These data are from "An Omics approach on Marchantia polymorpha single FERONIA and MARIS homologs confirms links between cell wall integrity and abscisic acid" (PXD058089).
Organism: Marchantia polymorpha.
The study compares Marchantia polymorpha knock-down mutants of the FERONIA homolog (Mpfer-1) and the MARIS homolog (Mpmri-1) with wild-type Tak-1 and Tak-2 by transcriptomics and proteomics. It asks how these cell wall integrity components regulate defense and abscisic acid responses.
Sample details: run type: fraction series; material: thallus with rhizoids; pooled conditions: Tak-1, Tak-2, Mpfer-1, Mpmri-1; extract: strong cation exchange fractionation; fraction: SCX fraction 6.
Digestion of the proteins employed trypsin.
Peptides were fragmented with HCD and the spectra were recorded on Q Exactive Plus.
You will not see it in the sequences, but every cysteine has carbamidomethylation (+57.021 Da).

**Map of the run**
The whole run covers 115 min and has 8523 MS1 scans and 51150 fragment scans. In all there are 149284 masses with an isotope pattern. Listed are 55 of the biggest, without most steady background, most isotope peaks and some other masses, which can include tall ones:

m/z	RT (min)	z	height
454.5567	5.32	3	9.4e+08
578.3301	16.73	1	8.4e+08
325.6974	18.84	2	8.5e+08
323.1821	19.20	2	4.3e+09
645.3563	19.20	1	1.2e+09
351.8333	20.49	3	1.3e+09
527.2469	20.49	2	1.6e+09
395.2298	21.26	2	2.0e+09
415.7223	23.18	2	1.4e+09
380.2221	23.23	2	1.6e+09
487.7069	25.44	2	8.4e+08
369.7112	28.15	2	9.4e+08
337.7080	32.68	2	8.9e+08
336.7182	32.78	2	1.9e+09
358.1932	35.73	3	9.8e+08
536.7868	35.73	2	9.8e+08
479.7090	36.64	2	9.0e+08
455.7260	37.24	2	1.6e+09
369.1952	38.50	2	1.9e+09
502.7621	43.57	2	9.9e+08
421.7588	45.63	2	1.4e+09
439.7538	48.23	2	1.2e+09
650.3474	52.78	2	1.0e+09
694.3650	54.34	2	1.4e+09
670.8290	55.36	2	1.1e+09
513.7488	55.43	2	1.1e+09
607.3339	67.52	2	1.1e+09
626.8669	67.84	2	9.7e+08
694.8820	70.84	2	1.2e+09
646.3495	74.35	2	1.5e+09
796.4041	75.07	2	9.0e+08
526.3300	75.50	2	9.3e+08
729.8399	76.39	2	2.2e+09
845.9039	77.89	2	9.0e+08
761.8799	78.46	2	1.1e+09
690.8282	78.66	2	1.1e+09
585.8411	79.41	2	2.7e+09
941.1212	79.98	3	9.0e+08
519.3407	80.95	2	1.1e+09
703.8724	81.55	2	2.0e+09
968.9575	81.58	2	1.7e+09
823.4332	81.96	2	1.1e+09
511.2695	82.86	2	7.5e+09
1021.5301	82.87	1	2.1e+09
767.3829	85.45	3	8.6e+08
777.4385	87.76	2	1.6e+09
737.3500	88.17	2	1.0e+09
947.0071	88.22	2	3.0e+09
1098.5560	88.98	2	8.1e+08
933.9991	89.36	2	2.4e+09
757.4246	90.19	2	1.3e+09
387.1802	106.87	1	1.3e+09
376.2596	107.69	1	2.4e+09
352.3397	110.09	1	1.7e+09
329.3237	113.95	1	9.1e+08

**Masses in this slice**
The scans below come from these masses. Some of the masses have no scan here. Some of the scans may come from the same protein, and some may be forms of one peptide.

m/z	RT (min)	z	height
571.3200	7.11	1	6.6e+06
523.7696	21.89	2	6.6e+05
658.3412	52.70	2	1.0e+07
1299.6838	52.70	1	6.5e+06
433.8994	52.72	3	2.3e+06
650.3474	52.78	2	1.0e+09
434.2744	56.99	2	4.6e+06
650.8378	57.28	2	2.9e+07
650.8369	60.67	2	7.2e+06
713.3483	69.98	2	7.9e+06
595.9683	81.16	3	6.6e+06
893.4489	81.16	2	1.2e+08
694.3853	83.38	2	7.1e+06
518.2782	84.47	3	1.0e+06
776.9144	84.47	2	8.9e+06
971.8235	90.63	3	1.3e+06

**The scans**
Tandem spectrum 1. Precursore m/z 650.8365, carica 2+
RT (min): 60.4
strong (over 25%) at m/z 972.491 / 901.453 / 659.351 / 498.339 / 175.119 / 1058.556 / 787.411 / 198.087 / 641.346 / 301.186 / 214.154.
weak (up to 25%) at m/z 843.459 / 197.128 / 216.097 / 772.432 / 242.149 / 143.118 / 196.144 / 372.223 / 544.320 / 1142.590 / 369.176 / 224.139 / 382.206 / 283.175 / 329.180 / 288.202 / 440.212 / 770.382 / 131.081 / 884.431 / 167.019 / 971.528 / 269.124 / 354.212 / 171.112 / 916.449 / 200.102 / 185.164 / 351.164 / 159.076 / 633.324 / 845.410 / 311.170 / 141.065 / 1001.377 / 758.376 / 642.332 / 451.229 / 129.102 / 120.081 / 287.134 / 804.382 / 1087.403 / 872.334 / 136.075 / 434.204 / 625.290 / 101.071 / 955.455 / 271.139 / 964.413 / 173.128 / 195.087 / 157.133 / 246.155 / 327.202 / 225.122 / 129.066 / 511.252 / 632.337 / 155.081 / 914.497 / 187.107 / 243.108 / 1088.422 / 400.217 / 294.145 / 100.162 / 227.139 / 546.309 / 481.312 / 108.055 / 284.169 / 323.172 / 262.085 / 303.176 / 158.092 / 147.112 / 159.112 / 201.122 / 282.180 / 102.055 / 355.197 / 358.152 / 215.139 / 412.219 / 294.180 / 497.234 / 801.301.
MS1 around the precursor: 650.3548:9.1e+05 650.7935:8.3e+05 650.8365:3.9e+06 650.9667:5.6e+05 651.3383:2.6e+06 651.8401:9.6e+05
Assigned peaks: 175.12 y1 | 288.20 y2 | 498.34 y4 | 787.41 y6 | 901.45 y7 | 451.23 y7²⁺ | 972.49 y8 | 1142.59 y10 | 159.08 b2 | 216.10 b3 | 329.18 b4 | 400.22 b5 | 158.09 y1-NH3 | 481.31 y4-NH3 | 641.35 y5-NH3 | 770.38 y6-NH3 | 884.43 y7-NH3 | 955.46 y8-NH3 | 141.07 b2-H2O | 198.09 b3-H2O | 311.17 b4-H2O | 382.21 b5-H2O | 497.23 b6-NH3 | 625.29 b7-H2O | 131.08 a2 | 301.19 a4 | 372.22 a5 | 143.12 internal-GL-CO | 171.11 internal-GL | 242.15 internal-GLA
Best candidate: GTGLANQ[Deamidated]CPIIR, probable

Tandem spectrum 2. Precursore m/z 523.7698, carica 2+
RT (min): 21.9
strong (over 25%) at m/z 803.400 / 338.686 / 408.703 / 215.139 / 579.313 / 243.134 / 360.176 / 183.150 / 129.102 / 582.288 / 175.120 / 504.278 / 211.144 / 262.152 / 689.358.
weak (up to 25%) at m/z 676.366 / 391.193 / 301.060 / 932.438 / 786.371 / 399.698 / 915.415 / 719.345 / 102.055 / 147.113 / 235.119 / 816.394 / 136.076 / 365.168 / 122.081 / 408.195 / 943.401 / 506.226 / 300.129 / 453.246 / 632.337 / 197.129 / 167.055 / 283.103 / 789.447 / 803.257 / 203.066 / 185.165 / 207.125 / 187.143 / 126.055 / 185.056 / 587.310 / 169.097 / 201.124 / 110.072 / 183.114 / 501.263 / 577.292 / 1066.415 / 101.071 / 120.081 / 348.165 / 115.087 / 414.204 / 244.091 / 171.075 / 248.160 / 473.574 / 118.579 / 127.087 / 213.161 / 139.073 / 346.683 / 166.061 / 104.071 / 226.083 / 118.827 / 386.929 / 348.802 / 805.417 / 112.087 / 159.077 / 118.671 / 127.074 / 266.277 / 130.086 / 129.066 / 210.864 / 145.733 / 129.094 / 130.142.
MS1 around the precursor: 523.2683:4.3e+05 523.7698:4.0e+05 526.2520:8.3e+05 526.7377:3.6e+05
Assigned peaks: 175.12 y1 | 262.15 y2 | 391.19 y3 | 504.28 y4 | 632.34 y5 | 689.36 y6 | 803.40 y7 | 932.44 y8 | 243.13 b2 | 786.37 y7-NH3 | 915.42 y8-NH3 | 215.14 a2 | 300.13 internal-NGQ | 101.07 Imm-Q | 102.06 Imm-E | 112.09 Imm-R-NH3
Best candidate: LENGQLESR picked at isotope +1, secure

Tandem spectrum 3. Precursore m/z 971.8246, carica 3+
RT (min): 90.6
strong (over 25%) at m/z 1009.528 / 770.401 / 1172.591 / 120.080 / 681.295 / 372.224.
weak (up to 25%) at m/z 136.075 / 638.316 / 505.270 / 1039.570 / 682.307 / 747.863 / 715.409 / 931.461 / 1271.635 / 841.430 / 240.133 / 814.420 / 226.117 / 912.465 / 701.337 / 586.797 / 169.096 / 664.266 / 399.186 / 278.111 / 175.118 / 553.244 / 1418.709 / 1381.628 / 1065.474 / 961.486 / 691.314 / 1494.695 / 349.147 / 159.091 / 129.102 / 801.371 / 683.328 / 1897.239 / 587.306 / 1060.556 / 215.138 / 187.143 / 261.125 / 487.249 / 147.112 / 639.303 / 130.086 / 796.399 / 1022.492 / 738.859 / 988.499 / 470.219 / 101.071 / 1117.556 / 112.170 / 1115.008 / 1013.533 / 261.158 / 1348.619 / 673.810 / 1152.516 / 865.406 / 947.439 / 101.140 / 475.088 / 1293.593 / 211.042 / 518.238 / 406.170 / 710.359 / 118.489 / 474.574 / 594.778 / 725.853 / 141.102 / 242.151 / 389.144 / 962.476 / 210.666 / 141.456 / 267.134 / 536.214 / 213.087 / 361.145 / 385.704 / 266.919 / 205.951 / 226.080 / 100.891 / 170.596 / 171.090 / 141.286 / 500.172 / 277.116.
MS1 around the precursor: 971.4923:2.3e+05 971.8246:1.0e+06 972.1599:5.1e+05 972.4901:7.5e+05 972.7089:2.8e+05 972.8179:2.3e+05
Assigned peaks: 147.11 y1 | 372.22 y3 | 487.25 y4 | 770.40 y7 | 385.70 y7²⁺ | 841.43 y8 | 912.47 y9 | 1009.53 y10 | 505.27 y10²⁺ | 1172.59 y11 | 586.80 y11²⁺ | 1271.64 y12 | 1418.71 y13 | 278.11 b2 | 349.15 b3 | 406.17 b4 | 553.24 b5 | 681.30 b6 | 1065.47 b10 | 1152.52 b11 | 1381.63 b13 | 1494.70 b14 | 129.10 y1-H2O | 130.09 y1-NH3 | 470.22 y4-NH3 | 389.14 b4-NH3 | 536.21 b5-NH3 | 664.27 b6-NH3 | 141.10 internal-PA-CO | 169.10 internal-PA | 213.09 internal-DP | 226.12 internal-QP | 240.13 internal-PAA | 242.15 internal-QL | 261.16 internal-LF | 399.19 internal-PSVD | 101.07 Imm-Q | 120.08 Imm-F | 136.08 Imm-Y
Best candidate: YNAGFQPSSLSTQLFVYPAAPSVDPQK picked at isotope +1, secure

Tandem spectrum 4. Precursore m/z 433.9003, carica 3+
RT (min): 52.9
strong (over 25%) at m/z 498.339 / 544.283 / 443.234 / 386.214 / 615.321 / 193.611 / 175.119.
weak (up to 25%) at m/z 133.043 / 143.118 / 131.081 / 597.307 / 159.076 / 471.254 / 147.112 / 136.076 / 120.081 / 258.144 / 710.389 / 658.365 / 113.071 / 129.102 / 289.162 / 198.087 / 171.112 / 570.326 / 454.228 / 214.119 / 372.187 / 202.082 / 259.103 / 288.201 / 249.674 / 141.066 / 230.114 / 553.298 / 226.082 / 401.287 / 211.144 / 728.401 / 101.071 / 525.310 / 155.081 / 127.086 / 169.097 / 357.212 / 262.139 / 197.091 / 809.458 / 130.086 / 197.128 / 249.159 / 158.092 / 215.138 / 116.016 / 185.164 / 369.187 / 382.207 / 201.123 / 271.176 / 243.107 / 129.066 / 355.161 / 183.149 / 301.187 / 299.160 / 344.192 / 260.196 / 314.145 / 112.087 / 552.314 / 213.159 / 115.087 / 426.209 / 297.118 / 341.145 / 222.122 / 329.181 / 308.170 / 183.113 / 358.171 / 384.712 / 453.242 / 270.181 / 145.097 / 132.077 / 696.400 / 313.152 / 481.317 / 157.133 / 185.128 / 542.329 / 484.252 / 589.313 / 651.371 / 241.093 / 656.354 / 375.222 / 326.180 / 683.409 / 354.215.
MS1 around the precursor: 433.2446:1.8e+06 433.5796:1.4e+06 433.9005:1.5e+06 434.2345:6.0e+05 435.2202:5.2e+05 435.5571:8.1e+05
Against scan 1, the neutral mass is about 0.98 Da lighter. Shared peaks include that scan's b2, b4, y1, y2 and y4.
Assigned peaks: 175.12 y1 | 288.20 y2 | 401.29 y3 | 498.34 y4 | 249.67 y4²⁺ | 658.37 y5 | 159.08 b2 | 329.18 b4 | 158.09 y1-NH3 | 271.18 y2-NH3 | 481.32 y4-NH3 | 141.07 b2-H2O | 198.09 b3-H2O | 382.21 b5-H2O | 131.08 a2 | 301.19 a4 | 314.15 internal-ANQ | 101.07 Imm-Q | 112.09 Imm-R-NH3 | 133.04 Imm-C(cam)
Best candidate: GTGLANQCPIIR, secure

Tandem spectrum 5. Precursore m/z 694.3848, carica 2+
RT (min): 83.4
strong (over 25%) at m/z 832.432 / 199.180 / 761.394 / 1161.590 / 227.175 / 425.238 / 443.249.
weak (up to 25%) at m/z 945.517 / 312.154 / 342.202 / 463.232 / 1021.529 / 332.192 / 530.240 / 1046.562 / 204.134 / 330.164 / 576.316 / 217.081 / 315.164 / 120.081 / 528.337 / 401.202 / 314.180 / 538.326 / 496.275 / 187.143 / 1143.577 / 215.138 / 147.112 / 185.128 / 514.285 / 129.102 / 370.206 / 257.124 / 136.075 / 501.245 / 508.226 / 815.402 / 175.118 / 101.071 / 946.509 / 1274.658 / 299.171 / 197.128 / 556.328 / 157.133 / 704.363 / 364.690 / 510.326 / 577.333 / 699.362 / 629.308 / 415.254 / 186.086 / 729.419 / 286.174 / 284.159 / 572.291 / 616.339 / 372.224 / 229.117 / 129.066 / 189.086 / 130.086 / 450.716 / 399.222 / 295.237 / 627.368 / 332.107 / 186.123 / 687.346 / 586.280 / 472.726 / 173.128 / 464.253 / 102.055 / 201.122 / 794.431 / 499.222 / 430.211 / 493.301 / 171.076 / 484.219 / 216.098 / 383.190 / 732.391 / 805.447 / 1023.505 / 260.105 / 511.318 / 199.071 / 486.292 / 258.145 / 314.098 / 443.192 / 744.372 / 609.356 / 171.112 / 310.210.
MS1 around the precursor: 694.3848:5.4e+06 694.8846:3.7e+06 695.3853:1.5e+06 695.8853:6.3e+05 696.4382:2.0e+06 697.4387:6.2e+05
Assigned peaks: 147.11 y1 | 204.13 y2 | 332.19 y3 | 463.23 y4 | 576.32 y5 | 761.39 y7 | 832.43 y8 | 945.52 y9 | 1046.56 y10 | 1161.59 y11 | 227.18 b2 | 342.20 b3 | 443.25 b4 | 556.33 b5 | 627.37 b6 | 129.10 y1-H2O | 130.09 y1-NH3 | 186.12 y2-H2O | 314.18 y3-H2O | 315.16 y3-NH3 | 687.35 y6-NH3 | 744.37 y7-NH3 | 815.40 y8-NH3 | 1143.58 y11-H2O | 572.29 y11-H2O²⁺ | 425.24 b4-H2O | 538.33 b5-H2O | 609.36 b6-H2O | 794.43 b8-H2O | 199.18 a2 | 415.25 a4 | 528.34 a5 | 129.07 internal-AG | 157.13 internal-IA-CO | 185.13 internal-IA | 186.09 internal-GQ | 187.14 internal-TI-CO | 189.09 internal-DT-CO | 197.13 internal-TI-H2O | 199.07 internal-DT-H2O | 201.12 internal-LD-CO | 215.14 internal-TI | 217.08 internal-DT | 229.12 internal-LD | 257.12 internal-AGQ | 260.11 internal-MQ | 286.17 internal-TIA | 299.17 internal-GQL | 312.15 internal-LDT-H2O | 330.16 internal-LDT | 370.21 internal-IAGQ | 401.20 internal-DTIA | 430.21 internal-GQLM | 501.25 internal-QLMQ | 101.07 Imm-Q
Best candidate: LLDTIAGQLMQGK, secure

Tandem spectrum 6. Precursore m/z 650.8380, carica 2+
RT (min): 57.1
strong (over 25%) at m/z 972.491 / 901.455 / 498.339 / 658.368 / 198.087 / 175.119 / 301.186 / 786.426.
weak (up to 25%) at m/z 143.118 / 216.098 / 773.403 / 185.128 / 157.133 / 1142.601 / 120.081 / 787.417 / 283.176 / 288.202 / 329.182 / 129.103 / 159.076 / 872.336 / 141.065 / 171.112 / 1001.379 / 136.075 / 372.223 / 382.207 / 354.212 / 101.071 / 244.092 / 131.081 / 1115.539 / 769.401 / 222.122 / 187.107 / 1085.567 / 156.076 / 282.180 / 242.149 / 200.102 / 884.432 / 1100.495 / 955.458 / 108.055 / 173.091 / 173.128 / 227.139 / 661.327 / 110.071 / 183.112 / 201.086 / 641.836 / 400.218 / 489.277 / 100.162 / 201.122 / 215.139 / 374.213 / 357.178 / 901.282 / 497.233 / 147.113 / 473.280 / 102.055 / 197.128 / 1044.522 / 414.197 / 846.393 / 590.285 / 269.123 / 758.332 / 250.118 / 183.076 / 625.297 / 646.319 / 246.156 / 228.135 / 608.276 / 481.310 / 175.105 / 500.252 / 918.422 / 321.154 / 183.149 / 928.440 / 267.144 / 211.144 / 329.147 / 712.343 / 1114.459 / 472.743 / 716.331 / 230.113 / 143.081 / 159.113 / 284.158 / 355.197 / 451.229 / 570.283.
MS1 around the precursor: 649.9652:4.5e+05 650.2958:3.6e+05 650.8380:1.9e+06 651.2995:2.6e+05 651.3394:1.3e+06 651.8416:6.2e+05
The same precursor as scan 1, but 3 min earlier. A modification may sit on another residue here, which would move the fragments between the two sites. Shared peaks include that scan's b5, y1, y2, y4, y7, y7²⁺, y8 and y10.
Assigned peaks: 175.12 y1 | 288.20 y2 | 498.34 y4 | 658.37 y5 | 786.43 y6 | 901.46 y7 | 451.23 y7²⁺ | 972.49 y8 | 1085.57 y9 | 1142.60 y10 | 159.08 b2 | 216.10 b3 | 329.18 b4 | 400.22 b5 | 481.31 y4-NH3 | 769.40 y6-NH3 | 884.43 y7-NH3 | 955.46 y8-NH3 | 141.07 b2-H2O | 198.09 b3-H2O | 382.21 b5-H2O | 497.23 b6-H2O | 625.30 b7-H2O | 131.08 a2 | 301.19 a4 | 372.22 a5 | 641.84 precursor-H2O²⁺ | 143.12 internal-GL-CO | 157.13 internal-LA-CO | 171.11 internal-GL | 183.15 internal-PI-CO | 185.13 internal-LA | 211.14 internal-PI | 242.15 internal-GLA | 244.09 internal-N[Deamidated]Q | 357.18 internal-GLAN[Deamidated] | 101.07 Imm-Q
Best candidate: GTGLAN[Deamidated]QCPIIR, favoured; GTGLANQ[Deamidated]CPIIR, outside chance
Positional isomers that this scan does not fully resolve.

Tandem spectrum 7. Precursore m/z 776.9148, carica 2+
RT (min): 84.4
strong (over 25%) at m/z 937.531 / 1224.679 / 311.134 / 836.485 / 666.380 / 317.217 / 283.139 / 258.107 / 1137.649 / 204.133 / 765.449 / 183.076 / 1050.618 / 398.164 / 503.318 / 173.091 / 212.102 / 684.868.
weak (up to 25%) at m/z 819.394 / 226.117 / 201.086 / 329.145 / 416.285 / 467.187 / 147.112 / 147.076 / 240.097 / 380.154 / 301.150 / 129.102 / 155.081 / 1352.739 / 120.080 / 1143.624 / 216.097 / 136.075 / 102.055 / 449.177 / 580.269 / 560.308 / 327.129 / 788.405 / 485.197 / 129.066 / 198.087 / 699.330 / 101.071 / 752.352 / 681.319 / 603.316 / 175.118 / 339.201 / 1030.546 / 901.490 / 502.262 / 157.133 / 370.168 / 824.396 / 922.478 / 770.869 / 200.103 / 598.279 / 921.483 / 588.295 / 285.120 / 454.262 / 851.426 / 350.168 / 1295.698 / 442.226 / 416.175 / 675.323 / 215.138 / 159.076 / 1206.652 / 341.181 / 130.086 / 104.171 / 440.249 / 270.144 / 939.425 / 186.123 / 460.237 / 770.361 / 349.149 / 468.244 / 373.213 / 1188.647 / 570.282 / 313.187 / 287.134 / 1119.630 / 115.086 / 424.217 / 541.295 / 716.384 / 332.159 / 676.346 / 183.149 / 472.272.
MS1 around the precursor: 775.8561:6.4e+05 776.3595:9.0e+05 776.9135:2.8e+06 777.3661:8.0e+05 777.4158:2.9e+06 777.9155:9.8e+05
Assigned peaks: 147.11 y1 | 204.13 y2 | 317.22 y3 | 416.29 y4 | 503.32 y5 | 666.38 y6 | 765.45 y7 | 836.49 y8 | 937.53 y9 | 1050.62 y10 | 1137.65 y11 | 1224.68 y12 | 1352.74 y14 | 201.09 b2 | 258.11 b3 | 329.15 b4 | 416.18 b5 | 129.10 y1-H2O | 130.09 y1-NH3 | 186.12 y2-H2O | 1119.63 y11-H2O | 183.08 b2-H2O | 240.10 b3-H2O | 311.13 b4-H2O | 398.16 b5-H2O | 485.20 b6-H2O | 598.28 b7-H2O | 699.33 b8-H2O | 770.36 b9-H2O | 102.06 a1 | 173.09 a2 | 301.15 a4 | 101.07 internal-AG-CO | 129.07 internal-AG | 159.08 internal-AS | 198.09 internal-GAS-H2O | 200.10 internal-AGA | 215.14 internal-LT | 216.10 internal-GAS | 287.13 internal-AGAS | 332.16 internal-VYS-H2O | 350.17 internal-VYS | 136.08 Imm-Y
Best candidate: EAGASSLTAVYSVLGK, secure

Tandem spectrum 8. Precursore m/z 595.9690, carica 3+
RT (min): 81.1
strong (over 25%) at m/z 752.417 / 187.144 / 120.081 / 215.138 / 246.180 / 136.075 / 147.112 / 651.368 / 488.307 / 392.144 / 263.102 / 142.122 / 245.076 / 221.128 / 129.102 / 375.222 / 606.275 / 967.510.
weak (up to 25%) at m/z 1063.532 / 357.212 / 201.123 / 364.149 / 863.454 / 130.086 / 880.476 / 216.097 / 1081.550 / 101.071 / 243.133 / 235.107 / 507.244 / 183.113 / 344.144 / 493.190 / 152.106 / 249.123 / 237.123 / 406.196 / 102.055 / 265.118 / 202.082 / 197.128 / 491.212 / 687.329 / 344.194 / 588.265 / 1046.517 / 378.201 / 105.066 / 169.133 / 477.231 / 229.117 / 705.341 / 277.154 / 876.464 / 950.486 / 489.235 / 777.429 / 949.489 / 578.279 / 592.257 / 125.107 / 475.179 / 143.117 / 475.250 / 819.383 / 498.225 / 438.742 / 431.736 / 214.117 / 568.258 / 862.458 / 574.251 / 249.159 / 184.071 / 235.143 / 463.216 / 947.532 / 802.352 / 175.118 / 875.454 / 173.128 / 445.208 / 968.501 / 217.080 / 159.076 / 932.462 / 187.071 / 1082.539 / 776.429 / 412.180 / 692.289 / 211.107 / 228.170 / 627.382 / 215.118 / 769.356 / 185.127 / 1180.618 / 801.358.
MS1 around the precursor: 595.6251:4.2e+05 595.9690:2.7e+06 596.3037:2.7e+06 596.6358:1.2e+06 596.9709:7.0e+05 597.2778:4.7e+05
Assigned peaks: 147.11 y1 | 246.18 y2 | 375.22 y3 | 488.31 y4 | 651.37 y5 | 752.42 y6 | 880.48 y7 | 967.51 y8 | 1081.55 y9 | 1180.62 y10 | 215.14 b2 | 477.23 b4 | 606.28 b5 | 705.34 b6 | 819.38 b7 | 129.10 y1-H2O | 130.09 y1-NH3 | 228.17 y2-H2O | 357.21 y3-H2O | 862.46 y7-H2O | 863.45 y7-NH3 | 431.74 y7-H2O²⁺ | 949.49 y8-H2O | 950.49 y8-NH3 | 475.25 y8-H2O²⁺ | 1063.53 y9-H2O | 197.13 b2-H2O | 344.19 b3-H2O | 588.27 b5-H2O | 687.33 b6-H2O | 802.35 b7-NH3 | 187.14 a2 | 578.28 a5 | 184.07 internal-NS-H2O | 201.12 internal-EV-CO | 202.08 internal-NS | 211.11 internal-EV-H2O | 214.12 internal-VN | 216.10 internal-SQ | 217.08 internal-DE-CO | 221.13 internal-TF-CO | 229.12 internal-EV | 235.11 internal-FD-CO | 237.12 internal-TY-CO | 243.13 internal-LE | 245.08 internal-DE | 249.12 internal-TF | 249.16 internal-YL-CO | 263.10 internal-FD | 265.12 internal-TY | 277.15 internal-YL | 344.14 internal-DEV | 364.15 internal-TFD | 378.20 internal-TYL | 392.14 internal-FDE | 406.20 internal-YLE | 491.21 internal-FDEV | 493.19 internal-TFDE | 507.24 internal-TYLE | 101.07 Imm-Q | 102.06 Imm-E | 120.08 Imm-F | 136.08 Imm-Y
Best candidate: LTFDEVNSQTYLEVK, secure

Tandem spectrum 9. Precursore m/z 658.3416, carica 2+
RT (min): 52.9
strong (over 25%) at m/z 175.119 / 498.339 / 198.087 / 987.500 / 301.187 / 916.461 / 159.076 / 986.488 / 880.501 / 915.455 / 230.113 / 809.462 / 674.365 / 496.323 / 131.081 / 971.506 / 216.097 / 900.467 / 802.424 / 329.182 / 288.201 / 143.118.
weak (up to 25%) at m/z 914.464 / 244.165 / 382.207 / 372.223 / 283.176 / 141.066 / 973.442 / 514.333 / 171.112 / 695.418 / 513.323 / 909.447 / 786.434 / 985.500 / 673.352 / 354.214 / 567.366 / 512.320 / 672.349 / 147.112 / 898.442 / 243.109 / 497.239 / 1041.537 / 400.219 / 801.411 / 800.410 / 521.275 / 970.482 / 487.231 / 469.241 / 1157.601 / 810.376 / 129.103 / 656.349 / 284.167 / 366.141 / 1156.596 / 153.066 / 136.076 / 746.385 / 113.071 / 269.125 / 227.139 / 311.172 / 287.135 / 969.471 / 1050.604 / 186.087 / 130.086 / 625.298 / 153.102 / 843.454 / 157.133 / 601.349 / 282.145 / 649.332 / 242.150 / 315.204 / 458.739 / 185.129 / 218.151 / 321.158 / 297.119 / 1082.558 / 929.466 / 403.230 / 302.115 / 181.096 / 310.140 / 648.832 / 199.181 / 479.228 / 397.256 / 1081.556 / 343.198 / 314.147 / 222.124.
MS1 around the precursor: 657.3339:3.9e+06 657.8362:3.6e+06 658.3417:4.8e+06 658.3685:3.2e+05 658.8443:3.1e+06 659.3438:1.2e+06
Relative to scan 4, this peptide measures about 15.99 Da heavier. The peaks in common include that scan's b2, b4, y1 and y2. Shifted by that mass: that scan's y4 to 514.33, y5 to 674.37.
Assigned peaks: 175.12 y1 | 288.20 y2 | 514.33 y4 | 674.37 y5 | 802.42 y6 | 916.46 y7 | 458.74 y7²⁺ | 987.50 y8 | 1157.60 y10 | 159.08 b2 | 216.10 b3 | 329.18 b4 | 400.22 b5 | 496.32 y4-H2O | 970.48 y8-NH3 | 141.07 b2-H2O | 198.09 b3-H2O | 311.17 b4-H2O | 382.21 b5-H2O | 497.24 b6-NH3 | 625.30 b7-NH3 | 131.08 a2 | 301.19 a4 | 372.22 a5 | 649.33 precursor-H2O²⁺ | 242.15 internal-GLA | 314.15 internal-ANQ | 343.20 internal-TGLA
Best candidate: GTGLANQCP[Oxidation]IIR, favoured

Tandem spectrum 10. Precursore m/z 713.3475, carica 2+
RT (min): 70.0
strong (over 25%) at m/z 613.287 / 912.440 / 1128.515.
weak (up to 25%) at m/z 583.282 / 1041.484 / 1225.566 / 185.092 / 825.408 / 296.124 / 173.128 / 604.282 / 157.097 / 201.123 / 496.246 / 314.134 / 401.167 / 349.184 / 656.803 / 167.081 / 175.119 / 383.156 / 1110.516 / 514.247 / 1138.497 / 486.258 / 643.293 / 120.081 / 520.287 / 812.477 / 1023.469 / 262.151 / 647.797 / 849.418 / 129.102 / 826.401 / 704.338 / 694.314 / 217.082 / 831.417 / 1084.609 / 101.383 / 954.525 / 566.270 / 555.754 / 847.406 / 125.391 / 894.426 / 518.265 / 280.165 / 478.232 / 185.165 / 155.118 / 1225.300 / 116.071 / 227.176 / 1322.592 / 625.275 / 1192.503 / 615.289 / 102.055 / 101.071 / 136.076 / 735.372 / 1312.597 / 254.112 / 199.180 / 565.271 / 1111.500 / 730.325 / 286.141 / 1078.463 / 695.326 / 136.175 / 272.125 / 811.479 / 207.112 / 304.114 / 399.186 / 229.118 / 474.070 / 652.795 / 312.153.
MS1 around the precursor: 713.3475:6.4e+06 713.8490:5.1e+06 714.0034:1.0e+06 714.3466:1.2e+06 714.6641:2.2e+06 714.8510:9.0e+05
Assigned peaks: 175.12 y1 | 262.15 y2 | 349.18 y3 | 496.25 y4 | 583.28 y5 | 825.41 y7 | 912.44 y8 | 1041.48 y9 | 1128.52 y10 | 1225.57 y11 | 613.29 y11²⁺ | 1312.60 y12 | 656.80 y12²⁺ | 201.12 b2 | 514.25 b5 | 565.27 y5-H2O | 694.31 y6-H2O | 894.43 y8-H2O | 1023.47 y9-H2O | 555.75 y10-H2O²⁺ | 604.28 y11-H2O²⁺ | 647.80 y12-H2O²⁺ | 280.17 b3-H2O | 173.13 a2 | 486.26 a5 | 704.34 precursor-H2O²⁺ | 157.10 internal-SP-CO | 167.08 internal-SP-H2O | 185.09 internal-SP | 217.08 internal-SE | 254.11 internal-SPS-H2O | 272.13 internal-SPS | 296.12 internal-PSE-H2O | 304.11 internal-SES | 314.13 internal-PSE | 401.17 internal-SPSE | 643.29 internal-PSESLE | 102.06 Imm-E | 120.08 Imm-F
Best candidate: LSPSESLESFSSR, secure

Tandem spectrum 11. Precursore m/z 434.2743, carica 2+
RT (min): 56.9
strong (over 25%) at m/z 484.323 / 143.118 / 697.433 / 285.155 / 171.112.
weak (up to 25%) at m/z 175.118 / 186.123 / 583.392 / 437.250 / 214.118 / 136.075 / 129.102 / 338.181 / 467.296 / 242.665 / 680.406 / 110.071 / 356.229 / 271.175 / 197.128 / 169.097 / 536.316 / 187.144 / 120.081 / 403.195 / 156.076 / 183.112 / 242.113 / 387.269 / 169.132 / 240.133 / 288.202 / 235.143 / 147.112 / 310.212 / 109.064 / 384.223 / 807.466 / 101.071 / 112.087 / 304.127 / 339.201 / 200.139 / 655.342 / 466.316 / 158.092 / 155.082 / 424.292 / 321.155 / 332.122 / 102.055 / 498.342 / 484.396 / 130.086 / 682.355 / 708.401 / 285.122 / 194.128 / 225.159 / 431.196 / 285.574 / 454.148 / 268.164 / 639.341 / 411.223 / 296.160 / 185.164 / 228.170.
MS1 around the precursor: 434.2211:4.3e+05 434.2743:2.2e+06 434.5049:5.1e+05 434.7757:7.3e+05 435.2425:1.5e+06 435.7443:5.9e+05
Assigned peaks: 175.12 y1 | 288.20 y2 | 387.27 y3 | 484.32 y4 | 242.67 y4²⁺ | 583.39 y5 | 697.43 y6 | 171.11 b2 | 285.16 b3 | 384.22 b4 | 158.09 y1-NH3 | 271.18 y2-NH3 | 467.30 y4-NH3 | 680.41 y6-NH3 | 143.12 a2 | 356.23 a4 | 169.13 internal-VP-CO | 186.12 internal-VN-CO | 197.13 internal-VP | 214.12 internal-VN | 310.21 internal-PVL | 112.09 Imm-R-NH3
Best candidate: AVNVPVLR, secure

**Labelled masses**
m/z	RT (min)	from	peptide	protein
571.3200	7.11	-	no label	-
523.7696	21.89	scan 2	LENGQLESR picked at isotope +1	indole-3-glycerol-phosphate synthase (A0A176VV28)
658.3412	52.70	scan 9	GTGLANQCP[Oxidation]IIR (uncertain)	33 kDa subunit of oxygen evolving system of photosystem II (A0A176WD99), if the peptide is right
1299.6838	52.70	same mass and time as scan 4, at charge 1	GTGLANQCPIIR	33 kDa subunit of oxygen evolving system of photosystem II (A0A176WD99)
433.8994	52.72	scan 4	GTGLANQCPIIR	33 kDa subunit of oxygen evolving system of photosystem II (A0A176WD99)
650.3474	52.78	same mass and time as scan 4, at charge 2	GTGLANQCPIIR	33 kDa subunit of oxygen evolving system of photosystem II (A0A176WD99)
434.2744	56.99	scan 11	AVNVPVLR	indole-3-glycerol-phosphate synthase (A0A176VV28)
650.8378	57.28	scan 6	GTGLAN[Deamidated]QCPIIR (site uncertain)	33 kDa subunit of oxygen evolving system of photosystem II (A0A176WD99)
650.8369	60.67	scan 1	GTGLANQ[Deamidated]CPIIR	33 kDa subunit of oxygen evolving system of photosystem II (A0A176WD99)
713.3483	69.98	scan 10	LSPSESLESFSSR	indole-3-glycerol-phosphate synthase (A0A176VV28)
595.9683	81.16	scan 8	LTFDEVNSQTYLEVK	33 kDa subunit of oxygen evolving system of photosystem II (A0A176WD99)
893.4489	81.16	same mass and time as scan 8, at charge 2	LTFDEVNSQTYLEVK	33 kDa subunit of oxygen evolving system of photosystem II (A0A176WD99)
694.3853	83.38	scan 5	LLDTIAGQLMQGK	indole-3-glycerol-phosphate synthase (A0A176VV28)
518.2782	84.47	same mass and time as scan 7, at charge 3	EAGASSLTAVYSVLGK	indole-3-glycerol-phosphate synthase (A0A176VV28)
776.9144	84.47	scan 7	EAGASSLTAVYSVLGK	indole-3-glycerol-phosphate synthase (A0A176VV28)
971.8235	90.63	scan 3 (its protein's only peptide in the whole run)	YNAGFQPSSLSTQLFVYPAAPSVDPQK picked at isotope +1	Trafficking protein particle complex subunit 11 (A0A176VC64) (rests on one peptide)

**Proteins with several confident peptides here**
- Scans 1, 4, 6 and 8: 2 peptides of 33 kDa subunit of oxygen evolving system of photosystem II (AXG93_4295s1910, A0A176WD99). These scans cover residues 89-115 of its 329 residues. Scan 9 may belong here too.
- Scans 2, 5, 7, 10 and 11: 5 peptides of indole-3-glycerol-phosphate synthase (AXG93_4625s1110, A0A176VV28). These scans cover residues 72-80, 93-105, 115-127, 161-168 and 183-198 of its 324 residues.